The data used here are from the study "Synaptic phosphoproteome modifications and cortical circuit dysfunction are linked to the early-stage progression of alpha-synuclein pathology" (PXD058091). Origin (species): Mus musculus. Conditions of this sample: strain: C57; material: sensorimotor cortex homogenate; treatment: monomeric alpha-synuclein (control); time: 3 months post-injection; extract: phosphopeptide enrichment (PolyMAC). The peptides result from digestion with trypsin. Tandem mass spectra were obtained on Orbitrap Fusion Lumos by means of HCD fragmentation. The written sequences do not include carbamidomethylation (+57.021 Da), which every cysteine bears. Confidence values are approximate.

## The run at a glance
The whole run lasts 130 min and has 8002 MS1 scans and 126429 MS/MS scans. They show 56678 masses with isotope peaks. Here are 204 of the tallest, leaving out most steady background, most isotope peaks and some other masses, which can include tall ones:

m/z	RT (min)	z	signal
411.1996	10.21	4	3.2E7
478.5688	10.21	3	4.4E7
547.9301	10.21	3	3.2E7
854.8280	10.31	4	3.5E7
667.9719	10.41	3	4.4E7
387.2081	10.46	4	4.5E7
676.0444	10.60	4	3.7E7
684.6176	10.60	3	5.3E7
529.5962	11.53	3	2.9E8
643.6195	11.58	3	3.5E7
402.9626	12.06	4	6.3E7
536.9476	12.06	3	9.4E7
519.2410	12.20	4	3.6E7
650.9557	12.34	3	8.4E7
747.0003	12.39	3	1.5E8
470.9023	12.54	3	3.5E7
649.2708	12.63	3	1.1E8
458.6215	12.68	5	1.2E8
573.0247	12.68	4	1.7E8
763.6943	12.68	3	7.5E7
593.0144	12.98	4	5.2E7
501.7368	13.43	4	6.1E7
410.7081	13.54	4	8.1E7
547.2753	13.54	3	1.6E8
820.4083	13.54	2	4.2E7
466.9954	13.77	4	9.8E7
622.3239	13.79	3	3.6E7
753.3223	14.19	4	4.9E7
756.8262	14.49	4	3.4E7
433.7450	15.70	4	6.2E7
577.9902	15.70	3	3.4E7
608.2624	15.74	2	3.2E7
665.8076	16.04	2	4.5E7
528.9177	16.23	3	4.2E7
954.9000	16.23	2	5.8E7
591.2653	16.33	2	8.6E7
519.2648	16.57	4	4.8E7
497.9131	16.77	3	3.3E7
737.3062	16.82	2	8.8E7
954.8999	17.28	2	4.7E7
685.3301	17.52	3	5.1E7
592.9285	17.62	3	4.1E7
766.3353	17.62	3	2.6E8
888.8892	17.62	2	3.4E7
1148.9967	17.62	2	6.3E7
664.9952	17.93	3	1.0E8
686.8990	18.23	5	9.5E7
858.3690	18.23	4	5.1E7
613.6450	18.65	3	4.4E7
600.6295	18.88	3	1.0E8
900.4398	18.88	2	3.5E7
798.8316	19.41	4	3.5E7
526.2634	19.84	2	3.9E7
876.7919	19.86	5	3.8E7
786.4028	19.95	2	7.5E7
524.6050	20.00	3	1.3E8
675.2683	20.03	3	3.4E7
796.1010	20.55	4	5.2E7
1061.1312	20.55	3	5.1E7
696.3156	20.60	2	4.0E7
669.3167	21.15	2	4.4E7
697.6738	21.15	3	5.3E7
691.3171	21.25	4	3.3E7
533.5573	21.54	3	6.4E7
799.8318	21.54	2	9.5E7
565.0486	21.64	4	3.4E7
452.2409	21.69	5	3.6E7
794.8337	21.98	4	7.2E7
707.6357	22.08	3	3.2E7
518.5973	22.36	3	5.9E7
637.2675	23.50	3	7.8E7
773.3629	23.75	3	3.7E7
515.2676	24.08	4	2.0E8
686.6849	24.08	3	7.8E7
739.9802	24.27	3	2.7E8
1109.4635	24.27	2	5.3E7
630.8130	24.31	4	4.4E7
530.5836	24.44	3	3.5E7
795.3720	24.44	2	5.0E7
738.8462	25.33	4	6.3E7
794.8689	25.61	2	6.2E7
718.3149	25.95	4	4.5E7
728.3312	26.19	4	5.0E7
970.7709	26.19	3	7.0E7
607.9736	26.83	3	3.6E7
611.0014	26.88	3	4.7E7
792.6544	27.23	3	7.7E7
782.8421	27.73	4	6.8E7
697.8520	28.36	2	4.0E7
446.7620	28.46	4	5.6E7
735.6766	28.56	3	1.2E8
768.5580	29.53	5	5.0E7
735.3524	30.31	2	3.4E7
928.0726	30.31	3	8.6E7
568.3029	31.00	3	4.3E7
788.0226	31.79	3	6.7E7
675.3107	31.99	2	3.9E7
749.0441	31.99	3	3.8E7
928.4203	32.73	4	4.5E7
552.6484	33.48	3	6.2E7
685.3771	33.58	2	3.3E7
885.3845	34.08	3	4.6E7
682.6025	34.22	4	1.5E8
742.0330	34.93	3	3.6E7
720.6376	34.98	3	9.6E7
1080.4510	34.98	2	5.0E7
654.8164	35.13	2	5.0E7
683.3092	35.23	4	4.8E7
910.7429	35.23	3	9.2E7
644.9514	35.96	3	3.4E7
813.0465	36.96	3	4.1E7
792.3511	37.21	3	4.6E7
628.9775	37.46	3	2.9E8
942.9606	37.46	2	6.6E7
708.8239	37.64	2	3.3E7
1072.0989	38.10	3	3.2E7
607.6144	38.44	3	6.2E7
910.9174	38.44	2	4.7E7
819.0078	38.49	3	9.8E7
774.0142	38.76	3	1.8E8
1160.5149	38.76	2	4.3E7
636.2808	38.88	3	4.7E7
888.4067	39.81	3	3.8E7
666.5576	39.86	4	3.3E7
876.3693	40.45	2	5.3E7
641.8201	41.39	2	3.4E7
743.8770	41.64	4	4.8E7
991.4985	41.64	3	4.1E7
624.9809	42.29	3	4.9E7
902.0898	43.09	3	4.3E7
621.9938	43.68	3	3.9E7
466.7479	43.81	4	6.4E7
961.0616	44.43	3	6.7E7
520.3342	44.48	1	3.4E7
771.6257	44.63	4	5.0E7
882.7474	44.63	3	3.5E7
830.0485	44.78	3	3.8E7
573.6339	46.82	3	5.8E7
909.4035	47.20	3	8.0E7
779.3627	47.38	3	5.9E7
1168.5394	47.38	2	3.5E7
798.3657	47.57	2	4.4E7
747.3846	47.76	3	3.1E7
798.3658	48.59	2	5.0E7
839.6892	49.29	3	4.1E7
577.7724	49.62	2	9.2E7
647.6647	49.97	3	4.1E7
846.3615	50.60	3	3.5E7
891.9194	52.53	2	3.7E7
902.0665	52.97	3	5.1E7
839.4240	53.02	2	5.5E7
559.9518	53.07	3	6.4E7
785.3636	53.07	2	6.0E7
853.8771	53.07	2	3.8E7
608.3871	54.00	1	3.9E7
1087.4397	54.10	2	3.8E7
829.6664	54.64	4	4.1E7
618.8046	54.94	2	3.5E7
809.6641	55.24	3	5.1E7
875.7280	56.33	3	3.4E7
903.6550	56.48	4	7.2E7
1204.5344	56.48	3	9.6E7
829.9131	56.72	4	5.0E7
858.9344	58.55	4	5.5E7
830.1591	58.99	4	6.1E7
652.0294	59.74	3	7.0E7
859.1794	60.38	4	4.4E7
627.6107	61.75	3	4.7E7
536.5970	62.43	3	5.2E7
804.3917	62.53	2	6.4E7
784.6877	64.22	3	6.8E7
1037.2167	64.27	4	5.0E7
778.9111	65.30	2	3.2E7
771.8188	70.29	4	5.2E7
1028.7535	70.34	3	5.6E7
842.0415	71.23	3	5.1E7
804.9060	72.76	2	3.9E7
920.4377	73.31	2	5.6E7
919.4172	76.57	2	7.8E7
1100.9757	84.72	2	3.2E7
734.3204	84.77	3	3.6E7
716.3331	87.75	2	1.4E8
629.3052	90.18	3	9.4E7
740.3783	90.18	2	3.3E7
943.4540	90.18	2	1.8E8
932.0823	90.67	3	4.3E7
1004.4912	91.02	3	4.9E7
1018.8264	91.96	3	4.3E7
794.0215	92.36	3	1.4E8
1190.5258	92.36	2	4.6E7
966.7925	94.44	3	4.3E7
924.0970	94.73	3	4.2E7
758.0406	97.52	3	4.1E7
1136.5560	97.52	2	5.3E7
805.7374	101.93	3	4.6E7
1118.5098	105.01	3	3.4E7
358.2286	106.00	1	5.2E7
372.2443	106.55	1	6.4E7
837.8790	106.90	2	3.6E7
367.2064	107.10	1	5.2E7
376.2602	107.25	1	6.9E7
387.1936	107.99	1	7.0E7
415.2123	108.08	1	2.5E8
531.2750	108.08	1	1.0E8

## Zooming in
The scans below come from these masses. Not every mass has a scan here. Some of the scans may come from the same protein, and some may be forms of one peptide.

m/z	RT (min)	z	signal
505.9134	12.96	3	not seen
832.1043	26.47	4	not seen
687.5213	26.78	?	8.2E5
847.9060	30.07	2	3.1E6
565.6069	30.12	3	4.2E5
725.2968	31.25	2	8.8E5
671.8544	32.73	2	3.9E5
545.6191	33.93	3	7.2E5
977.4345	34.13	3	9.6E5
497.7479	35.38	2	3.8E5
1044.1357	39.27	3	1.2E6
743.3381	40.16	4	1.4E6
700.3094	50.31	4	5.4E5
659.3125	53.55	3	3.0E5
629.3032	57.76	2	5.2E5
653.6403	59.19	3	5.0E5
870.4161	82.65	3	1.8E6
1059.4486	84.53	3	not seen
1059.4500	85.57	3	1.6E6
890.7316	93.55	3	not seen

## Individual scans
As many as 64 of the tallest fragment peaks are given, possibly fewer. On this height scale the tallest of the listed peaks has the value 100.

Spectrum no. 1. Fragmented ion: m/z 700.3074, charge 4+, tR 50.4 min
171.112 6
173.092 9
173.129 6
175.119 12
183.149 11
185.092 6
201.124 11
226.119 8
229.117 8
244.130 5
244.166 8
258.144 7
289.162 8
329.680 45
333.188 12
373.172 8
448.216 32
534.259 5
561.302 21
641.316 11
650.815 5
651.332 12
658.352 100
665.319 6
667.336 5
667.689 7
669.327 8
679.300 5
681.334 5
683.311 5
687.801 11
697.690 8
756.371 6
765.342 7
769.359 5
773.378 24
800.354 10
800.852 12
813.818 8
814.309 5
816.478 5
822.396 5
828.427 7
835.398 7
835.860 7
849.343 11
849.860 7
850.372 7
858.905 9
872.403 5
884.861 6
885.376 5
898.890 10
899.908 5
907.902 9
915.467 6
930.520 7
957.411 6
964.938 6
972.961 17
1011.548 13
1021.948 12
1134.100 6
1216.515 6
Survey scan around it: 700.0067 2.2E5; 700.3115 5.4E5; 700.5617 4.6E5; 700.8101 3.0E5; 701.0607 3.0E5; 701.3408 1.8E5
Ranking:
  TAAPS[Phospho]PDRRDSAS[Phospho]PGAASGLDPLDSAR, tentative, 45%
  TAAPSPDRRDS[Phospho]AS[Phospho]PGAASGLDPLDSAR, doubtful, 20%
  TAAPS[Phospho]PDRRDS[Phospho]ASPGAASGLDPLDSAR, doubtful, 20%
Source protein: Potassium/sodium hyperpolarization-activated cyclic nucleotide-gated channel 2 (Hcn2, O88703)
Matched peaks, assuming the first:
m/z 175.119: y1
m/z 333.188: y3
m/z 448.216: y4
m/z 561.302: y5
m/z 658.352: y6
m/z 329.680: y6++
m/z 773.378: y7
m/z 173.092: b2
m/z 244.130: b3
m/z 813.818: b15++
m/z 849.343: b16++
m/z 884.861: b17++
m/z 641.316: y6-NH3
m/z 226.119: b3-H2O
m/z 1216.515: b11-H2O
m/z 687.801: b13-H3PO4++
m/z 800.354: b16-H3PO4++
m/z 835.860: b17-H3PO4++
m/z 907.902: b19-H3PO4++
m/z 1021.948: b21-H3PO4++
m/z 171.112: internal-GL
m/z 201.124: internal-LD-CO
m/z 229.117: internal-LD
m/z 258.144: internal-SGL
m/z 373.172: internal-SGLD
m/z 800.852: b16-H3PO4++ isotope

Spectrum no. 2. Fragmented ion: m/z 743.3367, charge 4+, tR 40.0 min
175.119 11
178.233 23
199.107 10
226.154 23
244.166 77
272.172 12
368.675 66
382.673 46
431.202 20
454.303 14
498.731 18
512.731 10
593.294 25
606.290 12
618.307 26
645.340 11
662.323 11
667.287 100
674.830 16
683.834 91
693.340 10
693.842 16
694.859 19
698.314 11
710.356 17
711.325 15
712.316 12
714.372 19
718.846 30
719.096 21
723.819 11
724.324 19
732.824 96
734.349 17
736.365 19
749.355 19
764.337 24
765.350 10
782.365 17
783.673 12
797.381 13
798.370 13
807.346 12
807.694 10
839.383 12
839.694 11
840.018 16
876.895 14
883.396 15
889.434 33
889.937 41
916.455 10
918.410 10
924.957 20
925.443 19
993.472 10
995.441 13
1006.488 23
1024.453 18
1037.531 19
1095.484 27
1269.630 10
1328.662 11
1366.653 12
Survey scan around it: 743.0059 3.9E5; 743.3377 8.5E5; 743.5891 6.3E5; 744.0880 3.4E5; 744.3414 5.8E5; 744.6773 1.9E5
Ranking:
  YRDYS[Phospho]PPYAPSHQQYSSSHNAPLPK, fairly confident, 90%
Source protein: Zinc finger CCCH domain-containing protein 4 (Zc3h4, Q6ZPZ3)
Matched peaks:
m/z 244.166: y2
m/z 454.303: y4
m/z 1037.531: y10
m/z 1328.662: y12
m/z 889.434: y16++
m/z 593.294: y16+++
m/z 924.957: y17++
m/z 1006.488: y18++
m/z 226.154: y2-H2O
m/z 667.287: b5-H3PO4
m/z 764.337: b6-H3PO4
m/z 382.673: b6-H3PO4++
m/z 431.202: b7-H3PO4++
m/z 1024.453: b8-H3PO4
m/z 512.731: b8-H3PO4++
m/z 1095.484: b9-H3PO4
m/z 918.410: b15-H3PO4++
m/z 718.846: p-H3PO4++++
m/z 719.096: p-H3PO4++++ isotope
m/z 889.937: y16++ isotope

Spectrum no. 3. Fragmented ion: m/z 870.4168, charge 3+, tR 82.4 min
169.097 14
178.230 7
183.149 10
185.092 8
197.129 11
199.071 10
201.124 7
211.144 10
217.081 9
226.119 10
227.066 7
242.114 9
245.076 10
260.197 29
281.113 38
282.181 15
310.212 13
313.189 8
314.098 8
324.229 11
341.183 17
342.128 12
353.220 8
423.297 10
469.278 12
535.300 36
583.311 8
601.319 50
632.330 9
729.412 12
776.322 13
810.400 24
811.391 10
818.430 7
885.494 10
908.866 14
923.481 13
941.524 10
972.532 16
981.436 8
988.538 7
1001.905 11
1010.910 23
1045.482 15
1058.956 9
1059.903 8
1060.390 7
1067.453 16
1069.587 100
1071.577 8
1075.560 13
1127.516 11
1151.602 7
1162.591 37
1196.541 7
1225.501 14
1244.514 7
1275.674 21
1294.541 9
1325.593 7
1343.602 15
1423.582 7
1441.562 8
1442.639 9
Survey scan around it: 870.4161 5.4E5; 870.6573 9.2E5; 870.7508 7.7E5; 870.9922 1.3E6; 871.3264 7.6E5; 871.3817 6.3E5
Ranking:
  VPLLFS[Phospho]DEEDSEVPSGVKPEDLK, leaning, 70%
  VPLLFSDEEDS[Phospho]EVPSGVKPEDLK, doubtful, 30%
Source protein: WASH complex subunit 2 (Washc2, Q6PGL7)
Matched peaks, assuming the first:
m/z 260.197: y2
m/z 601.319: y5
m/z 729.412: y6
m/z 885.494: y8
m/z 972.532: y9
m/z 1069.587: y10
m/z 535.300: y10++
m/z 197.129: b2
m/z 310.212: b3
m/z 423.297: b4
m/z 981.436: b8
m/z 1225.501: b10
m/z 1441.562: b12
m/z 583.311: y5-H2O
m/z 1127.516: b10-H3PO4
m/z 1343.602: b12-H3PO4
m/z 242.114: internal-PSG
m/z 324.229: internal-PLL
m/z 341.183: internal-VPSG
m/z 342.128: internal-PED
m/z 469.278: internal-PSGVK

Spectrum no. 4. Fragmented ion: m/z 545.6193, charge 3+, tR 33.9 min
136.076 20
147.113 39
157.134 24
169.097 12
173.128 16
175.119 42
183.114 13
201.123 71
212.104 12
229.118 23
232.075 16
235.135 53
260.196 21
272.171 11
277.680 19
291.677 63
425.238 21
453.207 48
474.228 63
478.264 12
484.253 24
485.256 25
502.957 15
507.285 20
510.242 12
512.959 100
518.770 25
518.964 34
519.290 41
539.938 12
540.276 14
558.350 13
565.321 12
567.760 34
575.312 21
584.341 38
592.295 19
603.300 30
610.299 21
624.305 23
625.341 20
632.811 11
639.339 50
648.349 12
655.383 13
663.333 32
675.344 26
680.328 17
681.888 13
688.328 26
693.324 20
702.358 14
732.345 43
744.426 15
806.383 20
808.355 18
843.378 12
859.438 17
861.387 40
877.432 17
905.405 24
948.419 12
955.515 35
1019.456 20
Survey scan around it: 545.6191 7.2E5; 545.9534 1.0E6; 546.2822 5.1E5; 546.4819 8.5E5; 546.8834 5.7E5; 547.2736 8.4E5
Ranking:
  RRSS[Phospho]LPNGEGLQLK, tentative, 50%
  RRS[Phospho]SLPNGEGLQLK, tentative, 45%
Source protein: Protein phosphatase 1H (Ppm1h, Q3UYC0)
Matched peaks, assuming the first:
m/z 147.113: y1
m/z 260.196: y2
m/z 558.350: y5
m/z 744.426: y7
m/z 955.515: y9
m/z 478.264: y9++
m/z 680.328: b5
m/z 567.760: b10++
m/z 624.305: b11++
m/z 688.328: b12++
m/z 235.135: b4-H3PO4++
m/z 291.677: b5-H3PO4++
m/z 518.770: b10-H3PO4++
m/z 575.312: b11-H3PO4++
m/z 639.339: b12-H3PO4++
m/z 512.959: p-H3PO4+++
m/z 539.938: p-NH3+++
m/z 540.276: p-NH3+++ isotope

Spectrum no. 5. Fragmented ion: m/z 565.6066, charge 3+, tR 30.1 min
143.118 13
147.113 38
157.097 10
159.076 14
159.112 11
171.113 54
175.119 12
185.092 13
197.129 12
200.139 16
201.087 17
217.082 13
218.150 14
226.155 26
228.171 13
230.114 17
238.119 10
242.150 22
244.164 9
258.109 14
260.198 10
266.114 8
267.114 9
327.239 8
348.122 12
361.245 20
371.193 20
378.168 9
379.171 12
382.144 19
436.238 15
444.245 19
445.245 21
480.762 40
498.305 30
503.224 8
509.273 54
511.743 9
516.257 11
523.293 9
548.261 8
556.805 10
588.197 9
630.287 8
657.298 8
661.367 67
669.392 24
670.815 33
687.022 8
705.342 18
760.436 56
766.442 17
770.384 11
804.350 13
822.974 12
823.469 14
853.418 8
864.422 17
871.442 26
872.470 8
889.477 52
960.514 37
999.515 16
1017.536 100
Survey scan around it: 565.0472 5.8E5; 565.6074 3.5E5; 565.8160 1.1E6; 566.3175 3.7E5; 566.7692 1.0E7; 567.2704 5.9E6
Ranking:
  SAAAPSASSTPTAIAS[Phospho]PK, fairly confident, 90%
Source protein: Gamma-aminobutyric acid receptor subunit alpha-3 (Gabra3, P26049)
Matched peaks:
m/z 147.113: y1
m/z 244.164: y2
m/z 864.422: y8
m/z 159.076: b2
m/z 230.114: b3
m/z 226.155: y2-H2O
m/z 157.097: y3-H3PO4++
m/z 669.392: y7-H3PO4
m/z 766.442: y8-H3PO4
m/z 556.805: y12-H3PO4++
Probable co-eluting peptide: LGAEVYHTLK, charge 2, m/z 565.82; its peaks: b2 171.113, b3 242.150, y2 260.198, y3 361.245, b4 371.193, y4 498.305, y5 661.367, y6 760.436, b7 770.384, y7 889.477, y8 960.514, y9 1017.536

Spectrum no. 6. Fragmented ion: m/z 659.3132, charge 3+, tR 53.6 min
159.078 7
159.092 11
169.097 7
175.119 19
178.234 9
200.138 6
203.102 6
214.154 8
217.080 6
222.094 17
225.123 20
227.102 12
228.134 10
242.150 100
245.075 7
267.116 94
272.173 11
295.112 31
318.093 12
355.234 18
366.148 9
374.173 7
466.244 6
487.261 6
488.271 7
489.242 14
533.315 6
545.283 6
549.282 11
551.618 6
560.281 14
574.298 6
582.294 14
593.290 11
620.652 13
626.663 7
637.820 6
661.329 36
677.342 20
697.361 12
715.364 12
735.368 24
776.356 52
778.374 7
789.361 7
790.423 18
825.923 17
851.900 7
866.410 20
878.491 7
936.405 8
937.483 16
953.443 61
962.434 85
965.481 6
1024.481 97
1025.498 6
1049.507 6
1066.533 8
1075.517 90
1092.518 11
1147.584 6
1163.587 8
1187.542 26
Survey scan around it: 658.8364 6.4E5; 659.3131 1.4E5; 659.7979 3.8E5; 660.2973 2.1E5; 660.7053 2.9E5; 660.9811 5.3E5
Ranking:
  ASS[Phospho]PRPHPEFLQTLCR, fairly confident, 85%
Source protein: Integrator complex assembly factor BRAT1 (Brat1, Q8C3R1)
Matched peaks:
m/z 175.119: y1
m/z 549.282: y4
m/z 677.342: y5
m/z 790.423: y6
m/z 937.483: y7
m/z 1066.533: y8
m/z 1163.587: y9
m/z 582.294: y9++
m/z 825.923: y13++
m/z 159.078: b2
m/z 1049.507: y8-NH3
m/z 715.364: b7-H3PO4
m/z 626.663: p-H3PO4+++
Probable co-eluting peptide: LQIWDTAGQER, charge 2, m/z 658.83; its peaks: b2 242.150, b3 355.234, y4 489.242, y5 560.281, y6 661.329, y7 776.356, y8 962.434, y9 1075.517

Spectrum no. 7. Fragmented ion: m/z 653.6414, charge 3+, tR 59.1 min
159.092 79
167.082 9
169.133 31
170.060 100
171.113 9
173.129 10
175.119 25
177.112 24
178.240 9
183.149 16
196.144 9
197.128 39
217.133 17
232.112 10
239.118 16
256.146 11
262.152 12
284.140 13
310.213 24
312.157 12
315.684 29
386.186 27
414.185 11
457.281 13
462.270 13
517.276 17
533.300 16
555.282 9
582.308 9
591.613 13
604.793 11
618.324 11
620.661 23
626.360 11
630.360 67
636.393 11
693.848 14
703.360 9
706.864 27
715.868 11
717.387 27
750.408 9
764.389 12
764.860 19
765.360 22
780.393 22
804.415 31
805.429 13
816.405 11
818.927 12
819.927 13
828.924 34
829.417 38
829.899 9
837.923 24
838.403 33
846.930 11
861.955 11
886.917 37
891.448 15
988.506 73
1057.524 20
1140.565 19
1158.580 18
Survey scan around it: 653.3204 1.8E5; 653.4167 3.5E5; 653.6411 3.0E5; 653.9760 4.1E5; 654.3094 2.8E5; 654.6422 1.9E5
Ranking:
  WPFSGKTS[Phospho]PSSSPASLSR, fairly confident, 95%
Source protein: Choline-phosphate cytidylyltransferase A (Pcyt1a, P49586)
Matched peaks:
m/z 175.119: y1
m/z 262.152: y2
m/z 462.270: y4
m/z 533.300: y5
m/z 630.360: y6
m/z 315.684: y6++
m/z 717.387: y7
m/z 891.448: y9
m/z 988.506: y10
m/z 764.860: y15++
m/z 838.403: y16++
m/z 886.917: y17++
m/z 591.613: y17+++
m/z 284.140: b2
m/z 703.360: b6
m/z 804.415: b7
m/z 1158.580: y12-H3PO4
m/z 715.868: y15-H3PO4++
m/z 837.923: y17-H3PO4++
m/z 1057.524: b10-H3PO4
m/z 256.146: a2
m/z 517.276: internal-PFSGK
m/z 618.324: internal-PFSGKT
m/z 159.092: Imm-W
m/z 765.360: y15++ isotope

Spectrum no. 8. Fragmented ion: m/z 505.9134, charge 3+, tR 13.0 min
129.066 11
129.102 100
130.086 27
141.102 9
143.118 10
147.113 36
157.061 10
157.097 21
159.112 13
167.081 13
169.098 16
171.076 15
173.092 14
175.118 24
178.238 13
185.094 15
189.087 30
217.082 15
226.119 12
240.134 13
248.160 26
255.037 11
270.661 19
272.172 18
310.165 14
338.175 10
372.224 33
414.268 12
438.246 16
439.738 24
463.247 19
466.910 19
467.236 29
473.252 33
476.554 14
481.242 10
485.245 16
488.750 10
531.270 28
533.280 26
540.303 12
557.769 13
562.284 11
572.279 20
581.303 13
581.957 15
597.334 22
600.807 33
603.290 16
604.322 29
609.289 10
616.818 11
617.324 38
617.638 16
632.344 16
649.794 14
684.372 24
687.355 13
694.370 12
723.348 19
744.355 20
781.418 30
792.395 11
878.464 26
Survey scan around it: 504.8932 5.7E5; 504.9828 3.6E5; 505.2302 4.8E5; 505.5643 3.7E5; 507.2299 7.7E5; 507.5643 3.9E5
Ranking:
  SS[Phospho]PSKAPPSGPAPAGK, leaning, 80%
  S[Phospho]SPSKAPPSGPAPAGK, doubtful, 20%
Source protein: Coiled-coil and C2 domain-containing protein 1A (Cc2d1a, Q8K1A6)
Matched peaks, assuming the first:
m/z 147.113: y1
m/z 372.224: y4
m/z 270.661: y6++
m/z 597.334: y7
m/z 684.372: y8
m/z 781.418: y9
m/z 878.464: y10
m/z 439.738: y10++
m/z 255.037: b2
m/z 129.102: y1-H2O
m/z 130.086: y1-NH3
m/z 157.061: b2-H3PO4
m/z 473.252: p-H3PO4+++
m/z 226.119: internal-GPA
m/z 240.134: internal-APA

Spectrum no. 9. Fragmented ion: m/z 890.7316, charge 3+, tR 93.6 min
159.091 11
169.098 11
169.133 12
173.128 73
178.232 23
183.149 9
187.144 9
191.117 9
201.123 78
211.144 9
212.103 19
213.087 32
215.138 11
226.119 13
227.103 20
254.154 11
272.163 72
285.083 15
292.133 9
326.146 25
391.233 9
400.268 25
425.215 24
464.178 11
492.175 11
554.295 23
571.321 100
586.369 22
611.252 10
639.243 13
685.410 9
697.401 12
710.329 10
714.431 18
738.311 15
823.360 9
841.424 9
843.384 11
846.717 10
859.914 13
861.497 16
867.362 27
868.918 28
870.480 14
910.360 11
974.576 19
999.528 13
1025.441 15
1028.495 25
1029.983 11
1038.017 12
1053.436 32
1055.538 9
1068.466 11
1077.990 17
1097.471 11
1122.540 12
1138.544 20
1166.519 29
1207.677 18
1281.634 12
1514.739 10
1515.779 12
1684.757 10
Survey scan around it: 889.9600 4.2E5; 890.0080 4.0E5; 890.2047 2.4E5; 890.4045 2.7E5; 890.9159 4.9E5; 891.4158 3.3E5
Ranking:
  SLAFPDLS[Phospho]EGS[Phospho]STEDLFQSVKPR, doubtful, 15%
  SLAFPDLS[Phospho]EGSS[Phospho]TEDLFQSVKPR, doubtful, 15%
  SLAFPDLSEGS[Phospho]S[Phospho]TEDLFQSVKPR, doubtful, 15%
  SLAFPDLSEGSS[Phospho]T[Phospho]EDLFQSVKPR, doubtful, 15%
Source protein: WASH complex subunit 2 (Washc2, Q6PGL7), if the peptide is right
Matched peaks, assuming the first:
m/z 400.268: y3
m/z 586.369: y5
m/z 714.431: y6
m/z 861.497: y7
m/z 974.576: y8
m/z 201.123: b2
m/z 272.163: b3
m/z 1097.471: b10
m/z 697.401: y6-NH3
m/z 254.154: b3-H2O
m/z 173.128: a2

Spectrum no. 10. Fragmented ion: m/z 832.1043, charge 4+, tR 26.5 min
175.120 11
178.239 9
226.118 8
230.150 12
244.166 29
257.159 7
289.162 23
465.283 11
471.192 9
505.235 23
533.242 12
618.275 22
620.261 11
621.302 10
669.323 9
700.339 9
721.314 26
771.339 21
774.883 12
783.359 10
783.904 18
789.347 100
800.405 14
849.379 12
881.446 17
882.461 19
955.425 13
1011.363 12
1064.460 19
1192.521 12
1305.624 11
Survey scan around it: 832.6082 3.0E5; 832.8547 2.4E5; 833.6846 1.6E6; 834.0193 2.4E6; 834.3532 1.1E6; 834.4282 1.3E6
Ranking:
  TKEYVS[Phospho]NDATQSDDEEKLQSQQTDTDGGR, doubtful, 30%
  TKEYVSNDATQS[Phospho]DDEEKLQSQQTDTDGGR, doubtful, 30%
  TKEYVSNDAT[Phospho]QSDDEEKLQSQQTDTDGGR, doubtful, 15%
Source protein: WD repeat-containing protein 44 (Wdr44, Q6NVE8), if the peptide is right
Matched peaks, assuming the first:
m/z 175.120: y1
m/z 289.162: y3
m/z 505.235: y5
m/z 620.261: y6
m/z 721.314: y7
m/z 849.379: y8
m/z 1064.460: y10
m/z 1192.521: y11
m/z 1305.624: y12
m/z 230.150: b2

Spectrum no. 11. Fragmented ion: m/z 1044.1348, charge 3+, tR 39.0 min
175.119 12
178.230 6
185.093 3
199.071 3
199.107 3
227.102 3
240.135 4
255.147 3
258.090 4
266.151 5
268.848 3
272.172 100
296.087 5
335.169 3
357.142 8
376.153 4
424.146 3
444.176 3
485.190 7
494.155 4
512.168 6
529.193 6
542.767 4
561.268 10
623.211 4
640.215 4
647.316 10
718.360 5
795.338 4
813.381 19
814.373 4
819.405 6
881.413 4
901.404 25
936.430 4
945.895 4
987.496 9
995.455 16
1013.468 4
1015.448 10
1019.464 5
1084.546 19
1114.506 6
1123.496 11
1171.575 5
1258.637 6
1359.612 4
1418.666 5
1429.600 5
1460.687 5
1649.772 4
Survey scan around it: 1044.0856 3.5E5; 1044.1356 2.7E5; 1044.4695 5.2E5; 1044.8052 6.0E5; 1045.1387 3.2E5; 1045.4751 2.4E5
Ranking:
  AAKPCPTEASPPAAS[Phospho]PSGDSSPPATAPYDPR, tentative, 40%
  AAKPCPTEAS[Phospho]PPAASPSGDSSPPATAPYDPR, doubtful, 35%
Source protein: Zinc finger CCCH domain-containing protein 4 (Zc3h4, Q6ZPZ3), if the peptide is right
Matched peaks, assuming the first:
m/z 175.119: y1
m/z 272.172: y2
m/z 647.316: y5
m/z 718.360: y6
m/z 819.405: y7
m/z 987.496: y9
m/z 1084.546: y10
m/z 542.767: y10++
m/z 1171.575: y11
m/z 1013.468: b10
m/z 255.147: y2-NH3
m/z 995.455: b10-H2O
m/z 1418.666: b15-H3PO4
m/z 185.093: internal-SP
m/z 199.107: internal-PT
m/z 240.135: internal-PAA
m/z 258.090: internal-PC
m/z 266.151: internal-PPA
m/z 357.142: internal-PSGD
m/z 376.153: internal-PYD
m/z 444.176: internal-PSGDS

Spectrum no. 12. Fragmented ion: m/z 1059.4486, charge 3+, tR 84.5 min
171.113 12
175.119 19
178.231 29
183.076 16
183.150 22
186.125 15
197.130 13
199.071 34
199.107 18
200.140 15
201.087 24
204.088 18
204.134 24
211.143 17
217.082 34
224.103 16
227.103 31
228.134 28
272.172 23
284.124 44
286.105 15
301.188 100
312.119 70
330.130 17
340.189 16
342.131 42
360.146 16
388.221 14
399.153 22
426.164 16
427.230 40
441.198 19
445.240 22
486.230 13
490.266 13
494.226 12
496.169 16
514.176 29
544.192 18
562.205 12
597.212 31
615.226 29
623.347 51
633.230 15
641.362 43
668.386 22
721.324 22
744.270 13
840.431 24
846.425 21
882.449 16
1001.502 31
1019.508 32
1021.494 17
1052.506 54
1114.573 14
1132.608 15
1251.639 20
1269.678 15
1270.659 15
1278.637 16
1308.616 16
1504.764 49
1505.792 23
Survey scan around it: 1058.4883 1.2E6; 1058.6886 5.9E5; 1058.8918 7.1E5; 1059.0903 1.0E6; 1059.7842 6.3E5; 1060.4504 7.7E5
Ranking:
  [Acetyl]-ASESDTEEFYDAPEDVHLGT[Phospho]GYPVGSPGK, leaning, 65%
  [Acetyl]-ASES[Phospho]DTEEFYDAPEDVHLGTGYPVGSPGK, doubtful, 10%
  [Acetyl]-ASESDTEEFY[Phospho]DAPEDVHLGTGYPVGSPGK, doubtful, 5%
Source protein: WD repeat-containing protein 44 (Wdr44, Q6NVE8), if the peptide is right
Matched peaks, assuming the first:
m/z 204.134: y2
m/z 301.188: y3
m/z 388.221: y4
m/z 445.240: y5
m/z 641.362: y7
m/z 201.087: b2
m/z 330.130: b3
m/z 186.125: y2-H2O
m/z 427.230: y5-H2O
m/z 623.347: y7-H2O
m/z 1001.502: y11-H3PO4
m/z 1251.639: y13-H3PO4
m/z 846.425: y17-H3PO4++
m/z 183.076: b2-H2O
m/z 312.119: b3-H2O
m/z 399.153: b4-H2O
m/z 514.176: b5-H2O
m/z 615.226: b6-H2O
m/z 744.270: b7-H2O
m/z 284.124: internal-DAP
m/z 342.131: internal-PED
m/z 426.164: internal-FYD
m/z 441.198: internal-PEDV

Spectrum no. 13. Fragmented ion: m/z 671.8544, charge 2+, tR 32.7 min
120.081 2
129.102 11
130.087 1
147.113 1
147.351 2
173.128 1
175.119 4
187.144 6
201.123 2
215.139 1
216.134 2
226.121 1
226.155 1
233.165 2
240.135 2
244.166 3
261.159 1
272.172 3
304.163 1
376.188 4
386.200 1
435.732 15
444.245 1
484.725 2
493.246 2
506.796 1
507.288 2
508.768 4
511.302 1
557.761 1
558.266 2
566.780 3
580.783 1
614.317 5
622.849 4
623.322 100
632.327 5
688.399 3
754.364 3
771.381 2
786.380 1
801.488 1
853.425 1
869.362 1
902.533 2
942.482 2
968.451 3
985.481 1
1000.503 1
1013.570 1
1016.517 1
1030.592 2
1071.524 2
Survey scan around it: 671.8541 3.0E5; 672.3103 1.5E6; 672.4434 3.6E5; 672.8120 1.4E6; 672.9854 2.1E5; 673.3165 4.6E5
Ranking:
  TIQTLGSLSKS[Phospho]K, tentative, 55%
  TIQTLGS[Phospho]LSKSK, doubtful, 25%
  TIQTLGSLS[Phospho]KSK, doubtful, 10%
Source protein: Ras GTPase-activating protein 3 (Rasa3, Q60790)
Matched peaks, assuming the first:
m/z 147.113: y1
m/z 786.380: y7
m/z 1000.503: y9
m/z 215.139: b2
m/z 444.245: b4
m/z 129.102: y1-H2O
m/z 130.087: y1-NH3
m/z 216.134: y2-H3PO4
m/z 688.399: y7-H3PO4
m/z 801.488: y8-H3PO4
m/z 902.533: y9-H3PO4
m/z 1030.592: y10-H3PO4
m/z 187.144: a2

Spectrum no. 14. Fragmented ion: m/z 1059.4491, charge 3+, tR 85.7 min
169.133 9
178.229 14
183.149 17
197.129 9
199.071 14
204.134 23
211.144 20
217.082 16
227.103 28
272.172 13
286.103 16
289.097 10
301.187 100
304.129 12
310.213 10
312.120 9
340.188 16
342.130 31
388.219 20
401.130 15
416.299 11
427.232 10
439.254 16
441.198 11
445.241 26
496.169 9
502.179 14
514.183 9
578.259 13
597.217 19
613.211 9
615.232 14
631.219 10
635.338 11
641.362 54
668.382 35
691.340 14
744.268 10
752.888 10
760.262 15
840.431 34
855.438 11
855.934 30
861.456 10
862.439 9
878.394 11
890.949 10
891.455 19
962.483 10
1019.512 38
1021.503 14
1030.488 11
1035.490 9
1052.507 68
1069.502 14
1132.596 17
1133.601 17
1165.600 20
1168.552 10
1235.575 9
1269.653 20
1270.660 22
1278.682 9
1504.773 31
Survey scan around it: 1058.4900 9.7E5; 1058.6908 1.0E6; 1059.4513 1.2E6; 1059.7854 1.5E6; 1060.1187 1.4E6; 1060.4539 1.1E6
Ranking:
  [Acetyl]-ASES[Phospho]DTEEFYDAPEDVHLGTGYPVGSPGK, tentative, 45%
  [Acetyl]-AS[Phospho]ESDTEEFYDAPEDVHLGTGYPVGSPGK, doubtful, 30%
  [Acetyl]-ASESDT[Phospho]EEFYDAPEDVHLGTGYPVGSPGK, doubtful, 15%
  [Acetyl]-ASESDTEEFY[Phospho]DAPEDVHLGTGYPVGSPGK, doubtful, 5%
Source protein: WD repeat-containing protein 44 (Wdr44, Q6NVE8)
Matched peaks, assuming the first:
m/z 204.134: y2
m/z 301.187: y3
m/z 388.219: y4
m/z 445.241: y5
m/z 641.362: y7
m/z 861.456: y9
m/z 962.483: y10
m/z 1019.512: y11
m/z 1132.596: y12
m/z 1269.653: y13
m/z 635.338: y13++
m/z 855.438: y17++
m/z 890.949: y18++
m/z 427.232: y5-H2O
m/z 312.120: b3-H2O
m/z 514.183: b5-H3PO4
m/z 615.232: b6-H3PO4
m/z 744.268: b7-H3PO4
m/z 342.130: internal-PED
m/z 441.198: internal-PEDV
m/z 578.259: internal-PEDVH
m/z 691.340: internal-PEDVHL
m/z 891.455: y18++ isotope
m/z 1133.601: y12 isotope
m/z 1270.660: y13 isotope

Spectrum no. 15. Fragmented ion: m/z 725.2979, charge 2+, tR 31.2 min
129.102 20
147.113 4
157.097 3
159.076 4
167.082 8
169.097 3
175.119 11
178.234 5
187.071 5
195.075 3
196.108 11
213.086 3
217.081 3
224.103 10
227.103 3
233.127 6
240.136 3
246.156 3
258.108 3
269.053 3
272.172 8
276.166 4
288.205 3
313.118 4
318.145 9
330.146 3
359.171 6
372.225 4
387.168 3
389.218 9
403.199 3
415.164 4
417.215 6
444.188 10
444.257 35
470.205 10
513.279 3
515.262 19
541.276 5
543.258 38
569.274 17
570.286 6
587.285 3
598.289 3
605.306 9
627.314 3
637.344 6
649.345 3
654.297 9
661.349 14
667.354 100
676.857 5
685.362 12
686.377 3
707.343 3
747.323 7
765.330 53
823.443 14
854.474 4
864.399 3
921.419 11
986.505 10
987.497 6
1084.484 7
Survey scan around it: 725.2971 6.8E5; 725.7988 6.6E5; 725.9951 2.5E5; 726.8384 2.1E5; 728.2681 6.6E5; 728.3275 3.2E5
Ranking:
  TS[Phospho]PYGVPGS[Phospho]PATR, leaning, 70%
  T[Phospho]SPYGVPGS[Phospho]PATR, doubtful, 25%
Source protein: Potassium/sodium hyperpolarization-activated cyclic nucleotide-gated channel 2 (Hcn2, O88703)
Matched peaks, assuming the first:
m/z 175.119: y1
m/z 276.166: y2
m/z 444.257: y4
m/z 765.330: y7
m/z 864.399: y8
m/z 921.419: y9
m/z 1084.484: y10
m/z 269.053: b2
m/z 513.279: y5-H3PO4
m/z 667.354: y7-H3PO4
m/z 747.323: y7-H2O
m/z 823.443: y9-H3PO4
m/z 986.505: y10-H3PO4
m/z 587.285: b6-H3PO4
m/z 129.102: internal-GV-CO
m/z 157.097: internal-GV
m/z 169.097: internal-PA
m/z 318.145: internal-PYG
m/z 417.215: internal-PYGV

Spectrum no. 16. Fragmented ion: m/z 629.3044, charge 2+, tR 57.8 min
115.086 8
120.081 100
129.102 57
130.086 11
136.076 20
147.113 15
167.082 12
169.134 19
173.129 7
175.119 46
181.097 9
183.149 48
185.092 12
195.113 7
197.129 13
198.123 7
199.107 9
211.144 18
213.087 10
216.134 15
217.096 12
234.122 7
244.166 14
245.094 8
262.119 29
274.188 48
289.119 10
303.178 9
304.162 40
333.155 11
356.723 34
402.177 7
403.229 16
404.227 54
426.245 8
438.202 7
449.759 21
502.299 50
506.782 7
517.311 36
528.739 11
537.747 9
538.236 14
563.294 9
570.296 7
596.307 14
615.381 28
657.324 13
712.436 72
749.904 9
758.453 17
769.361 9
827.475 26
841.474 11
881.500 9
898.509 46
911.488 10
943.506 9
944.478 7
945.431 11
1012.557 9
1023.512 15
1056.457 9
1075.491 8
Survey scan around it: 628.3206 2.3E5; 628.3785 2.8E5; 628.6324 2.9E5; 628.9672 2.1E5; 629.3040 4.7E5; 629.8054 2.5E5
Ranking:
  FNAS[Phospho]QLITQR, confident, 99%
Source protein: Prohibitin-2 (Phb2, O35129)
Matched peaks:
m/z 175.119: y1
m/z 303.178: y2
m/z 404.227: y3
m/z 517.311: y4
m/z 758.453: y6
m/z 262.119: b2
m/z 333.155: b3
m/z 827.475: y7-H3PO4
m/z 898.509: y8-H3PO4
m/z 449.759: y8-H3PO4++
m/z 1012.557: y9-H3PO4
m/z 506.782: y9-H3PO4++
m/z 245.094: b2-NH3
m/z 402.177: b4-H3PO4
m/z 234.122: a2
m/z 120.081: Imm-F

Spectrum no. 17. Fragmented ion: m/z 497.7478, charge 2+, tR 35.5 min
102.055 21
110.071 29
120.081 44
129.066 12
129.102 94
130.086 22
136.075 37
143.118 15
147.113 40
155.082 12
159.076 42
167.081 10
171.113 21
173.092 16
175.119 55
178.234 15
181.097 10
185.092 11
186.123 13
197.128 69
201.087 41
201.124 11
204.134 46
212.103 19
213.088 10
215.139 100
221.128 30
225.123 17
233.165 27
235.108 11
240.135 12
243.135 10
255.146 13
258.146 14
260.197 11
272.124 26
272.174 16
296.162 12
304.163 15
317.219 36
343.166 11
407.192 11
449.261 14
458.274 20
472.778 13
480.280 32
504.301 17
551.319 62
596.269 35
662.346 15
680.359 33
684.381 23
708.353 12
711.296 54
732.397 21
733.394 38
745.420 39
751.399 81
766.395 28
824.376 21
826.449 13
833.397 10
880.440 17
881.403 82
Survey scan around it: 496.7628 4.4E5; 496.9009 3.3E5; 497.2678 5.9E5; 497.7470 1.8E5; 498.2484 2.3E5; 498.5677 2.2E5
Ranking:
  LGLDYEER, fairly confident, 95%
Source protein: Prohibitin-2 (Phb2, O35129)
Matched peaks:
m/z 175.119: y1
m/z 304.163: y2
m/z 596.269: y4
m/z 711.296: y5
m/z 824.376: y6
m/z 881.403: y7
m/z 171.113: b2
m/z 143.118: a2
m/z 102.055: Imm-E
m/z 136.075: Imm-Y
Probable co-eluting peptide: EIAEAYLGK, charge 2, m/z 497.27; its peaks: y1 147.113, y2 204.134, b2 243.135, y3 317.219, y4 480.280, y5 551.319, y6 680.359, y7 751.399

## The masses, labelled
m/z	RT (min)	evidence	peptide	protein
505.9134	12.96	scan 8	SS[Phospho]PSKAPPSGPAPAGK (site uncertain)	Cc2d1a
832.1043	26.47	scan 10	TKEYVS[Phospho]NDATQSDDEEKLQSQQTDTDGGR (only a guess)	Wdr44, if the peptide is right
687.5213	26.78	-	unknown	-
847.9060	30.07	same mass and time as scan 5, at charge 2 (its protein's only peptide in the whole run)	SAAAPSASSTPTAIAS[Phospho]PK	Gabra3 (rests on one peptide)
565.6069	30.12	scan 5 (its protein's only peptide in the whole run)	SAAAPSASSTPTAIAS[Phospho]PK	Gabra3 (rests on one peptide)
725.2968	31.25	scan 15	TS[Phospho]PYGVPGS[Phospho]PATR (site uncertain)	Hcn2
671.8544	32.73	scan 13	TIQTLGSLSKS[Phospho]K (site uncertain)	Rasa3
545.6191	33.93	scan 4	RRSS[Phospho]LPNGEGLQLK (site uncertain)	Ppm1h
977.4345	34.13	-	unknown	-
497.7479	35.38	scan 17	LGLDYEER	Phb2
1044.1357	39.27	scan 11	AAKPCPTEASPPAAS[Phospho]PSGDSSPPATAPYDPR (only a guess)	Zc3h4, if the peptide is right
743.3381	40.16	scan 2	YRDYS[Phospho]PPYAPSHQQYSSSHNAPLPK	Zc3h4
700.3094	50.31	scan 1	TAAPS[Phospho]PDRRDSAS[Phospho]PGAASGLDPLDSAR (site uncertain)	Hcn2
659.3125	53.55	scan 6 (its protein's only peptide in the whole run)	ASS[Phospho]PRPHPEFLQTLCR	Brat1 (rests on one peptide)
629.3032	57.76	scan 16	FNAS[Phospho]QLITQR	Phb2
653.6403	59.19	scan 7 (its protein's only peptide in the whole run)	WPFSGKTS[Phospho]PSSSPASLSR	Pcyt1a (rests on one peptide)
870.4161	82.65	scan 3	VPLLFS[Phospho]DEEDSEVPSGVKPEDLK (site uncertain)	Washc2
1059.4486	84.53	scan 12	[Acetyl]-ASESDTEEFYDAPEDVHLGT[Phospho]GYPVGSPGK (uncertain)	Wdr44, if the peptide is right
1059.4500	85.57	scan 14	[Acetyl]-ASES[Phospho]DTEEFYDAPEDVHLGTGYPVGSPGK (site uncertain)	Wdr44
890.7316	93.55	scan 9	SLAFPDLS[Phospho]EGS[Phospho]STEDLFQSVKPR (only a guess)	Washc2, if the peptide is right

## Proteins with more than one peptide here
- Scans 1 and 15: 2 peptides of Potassium/sodium hyperpolarization-activated cyclic nucleotide-gated channel 2 (Hcn2, O88703). These scans cover residues 763-775 and 830-856 of its 863 residues.
- Scans 16 and 17: 2 peptides of Prohibitin-2 (Phb2, O35129). These scans cover residues 124-131 and 148-157 of its 299 residues.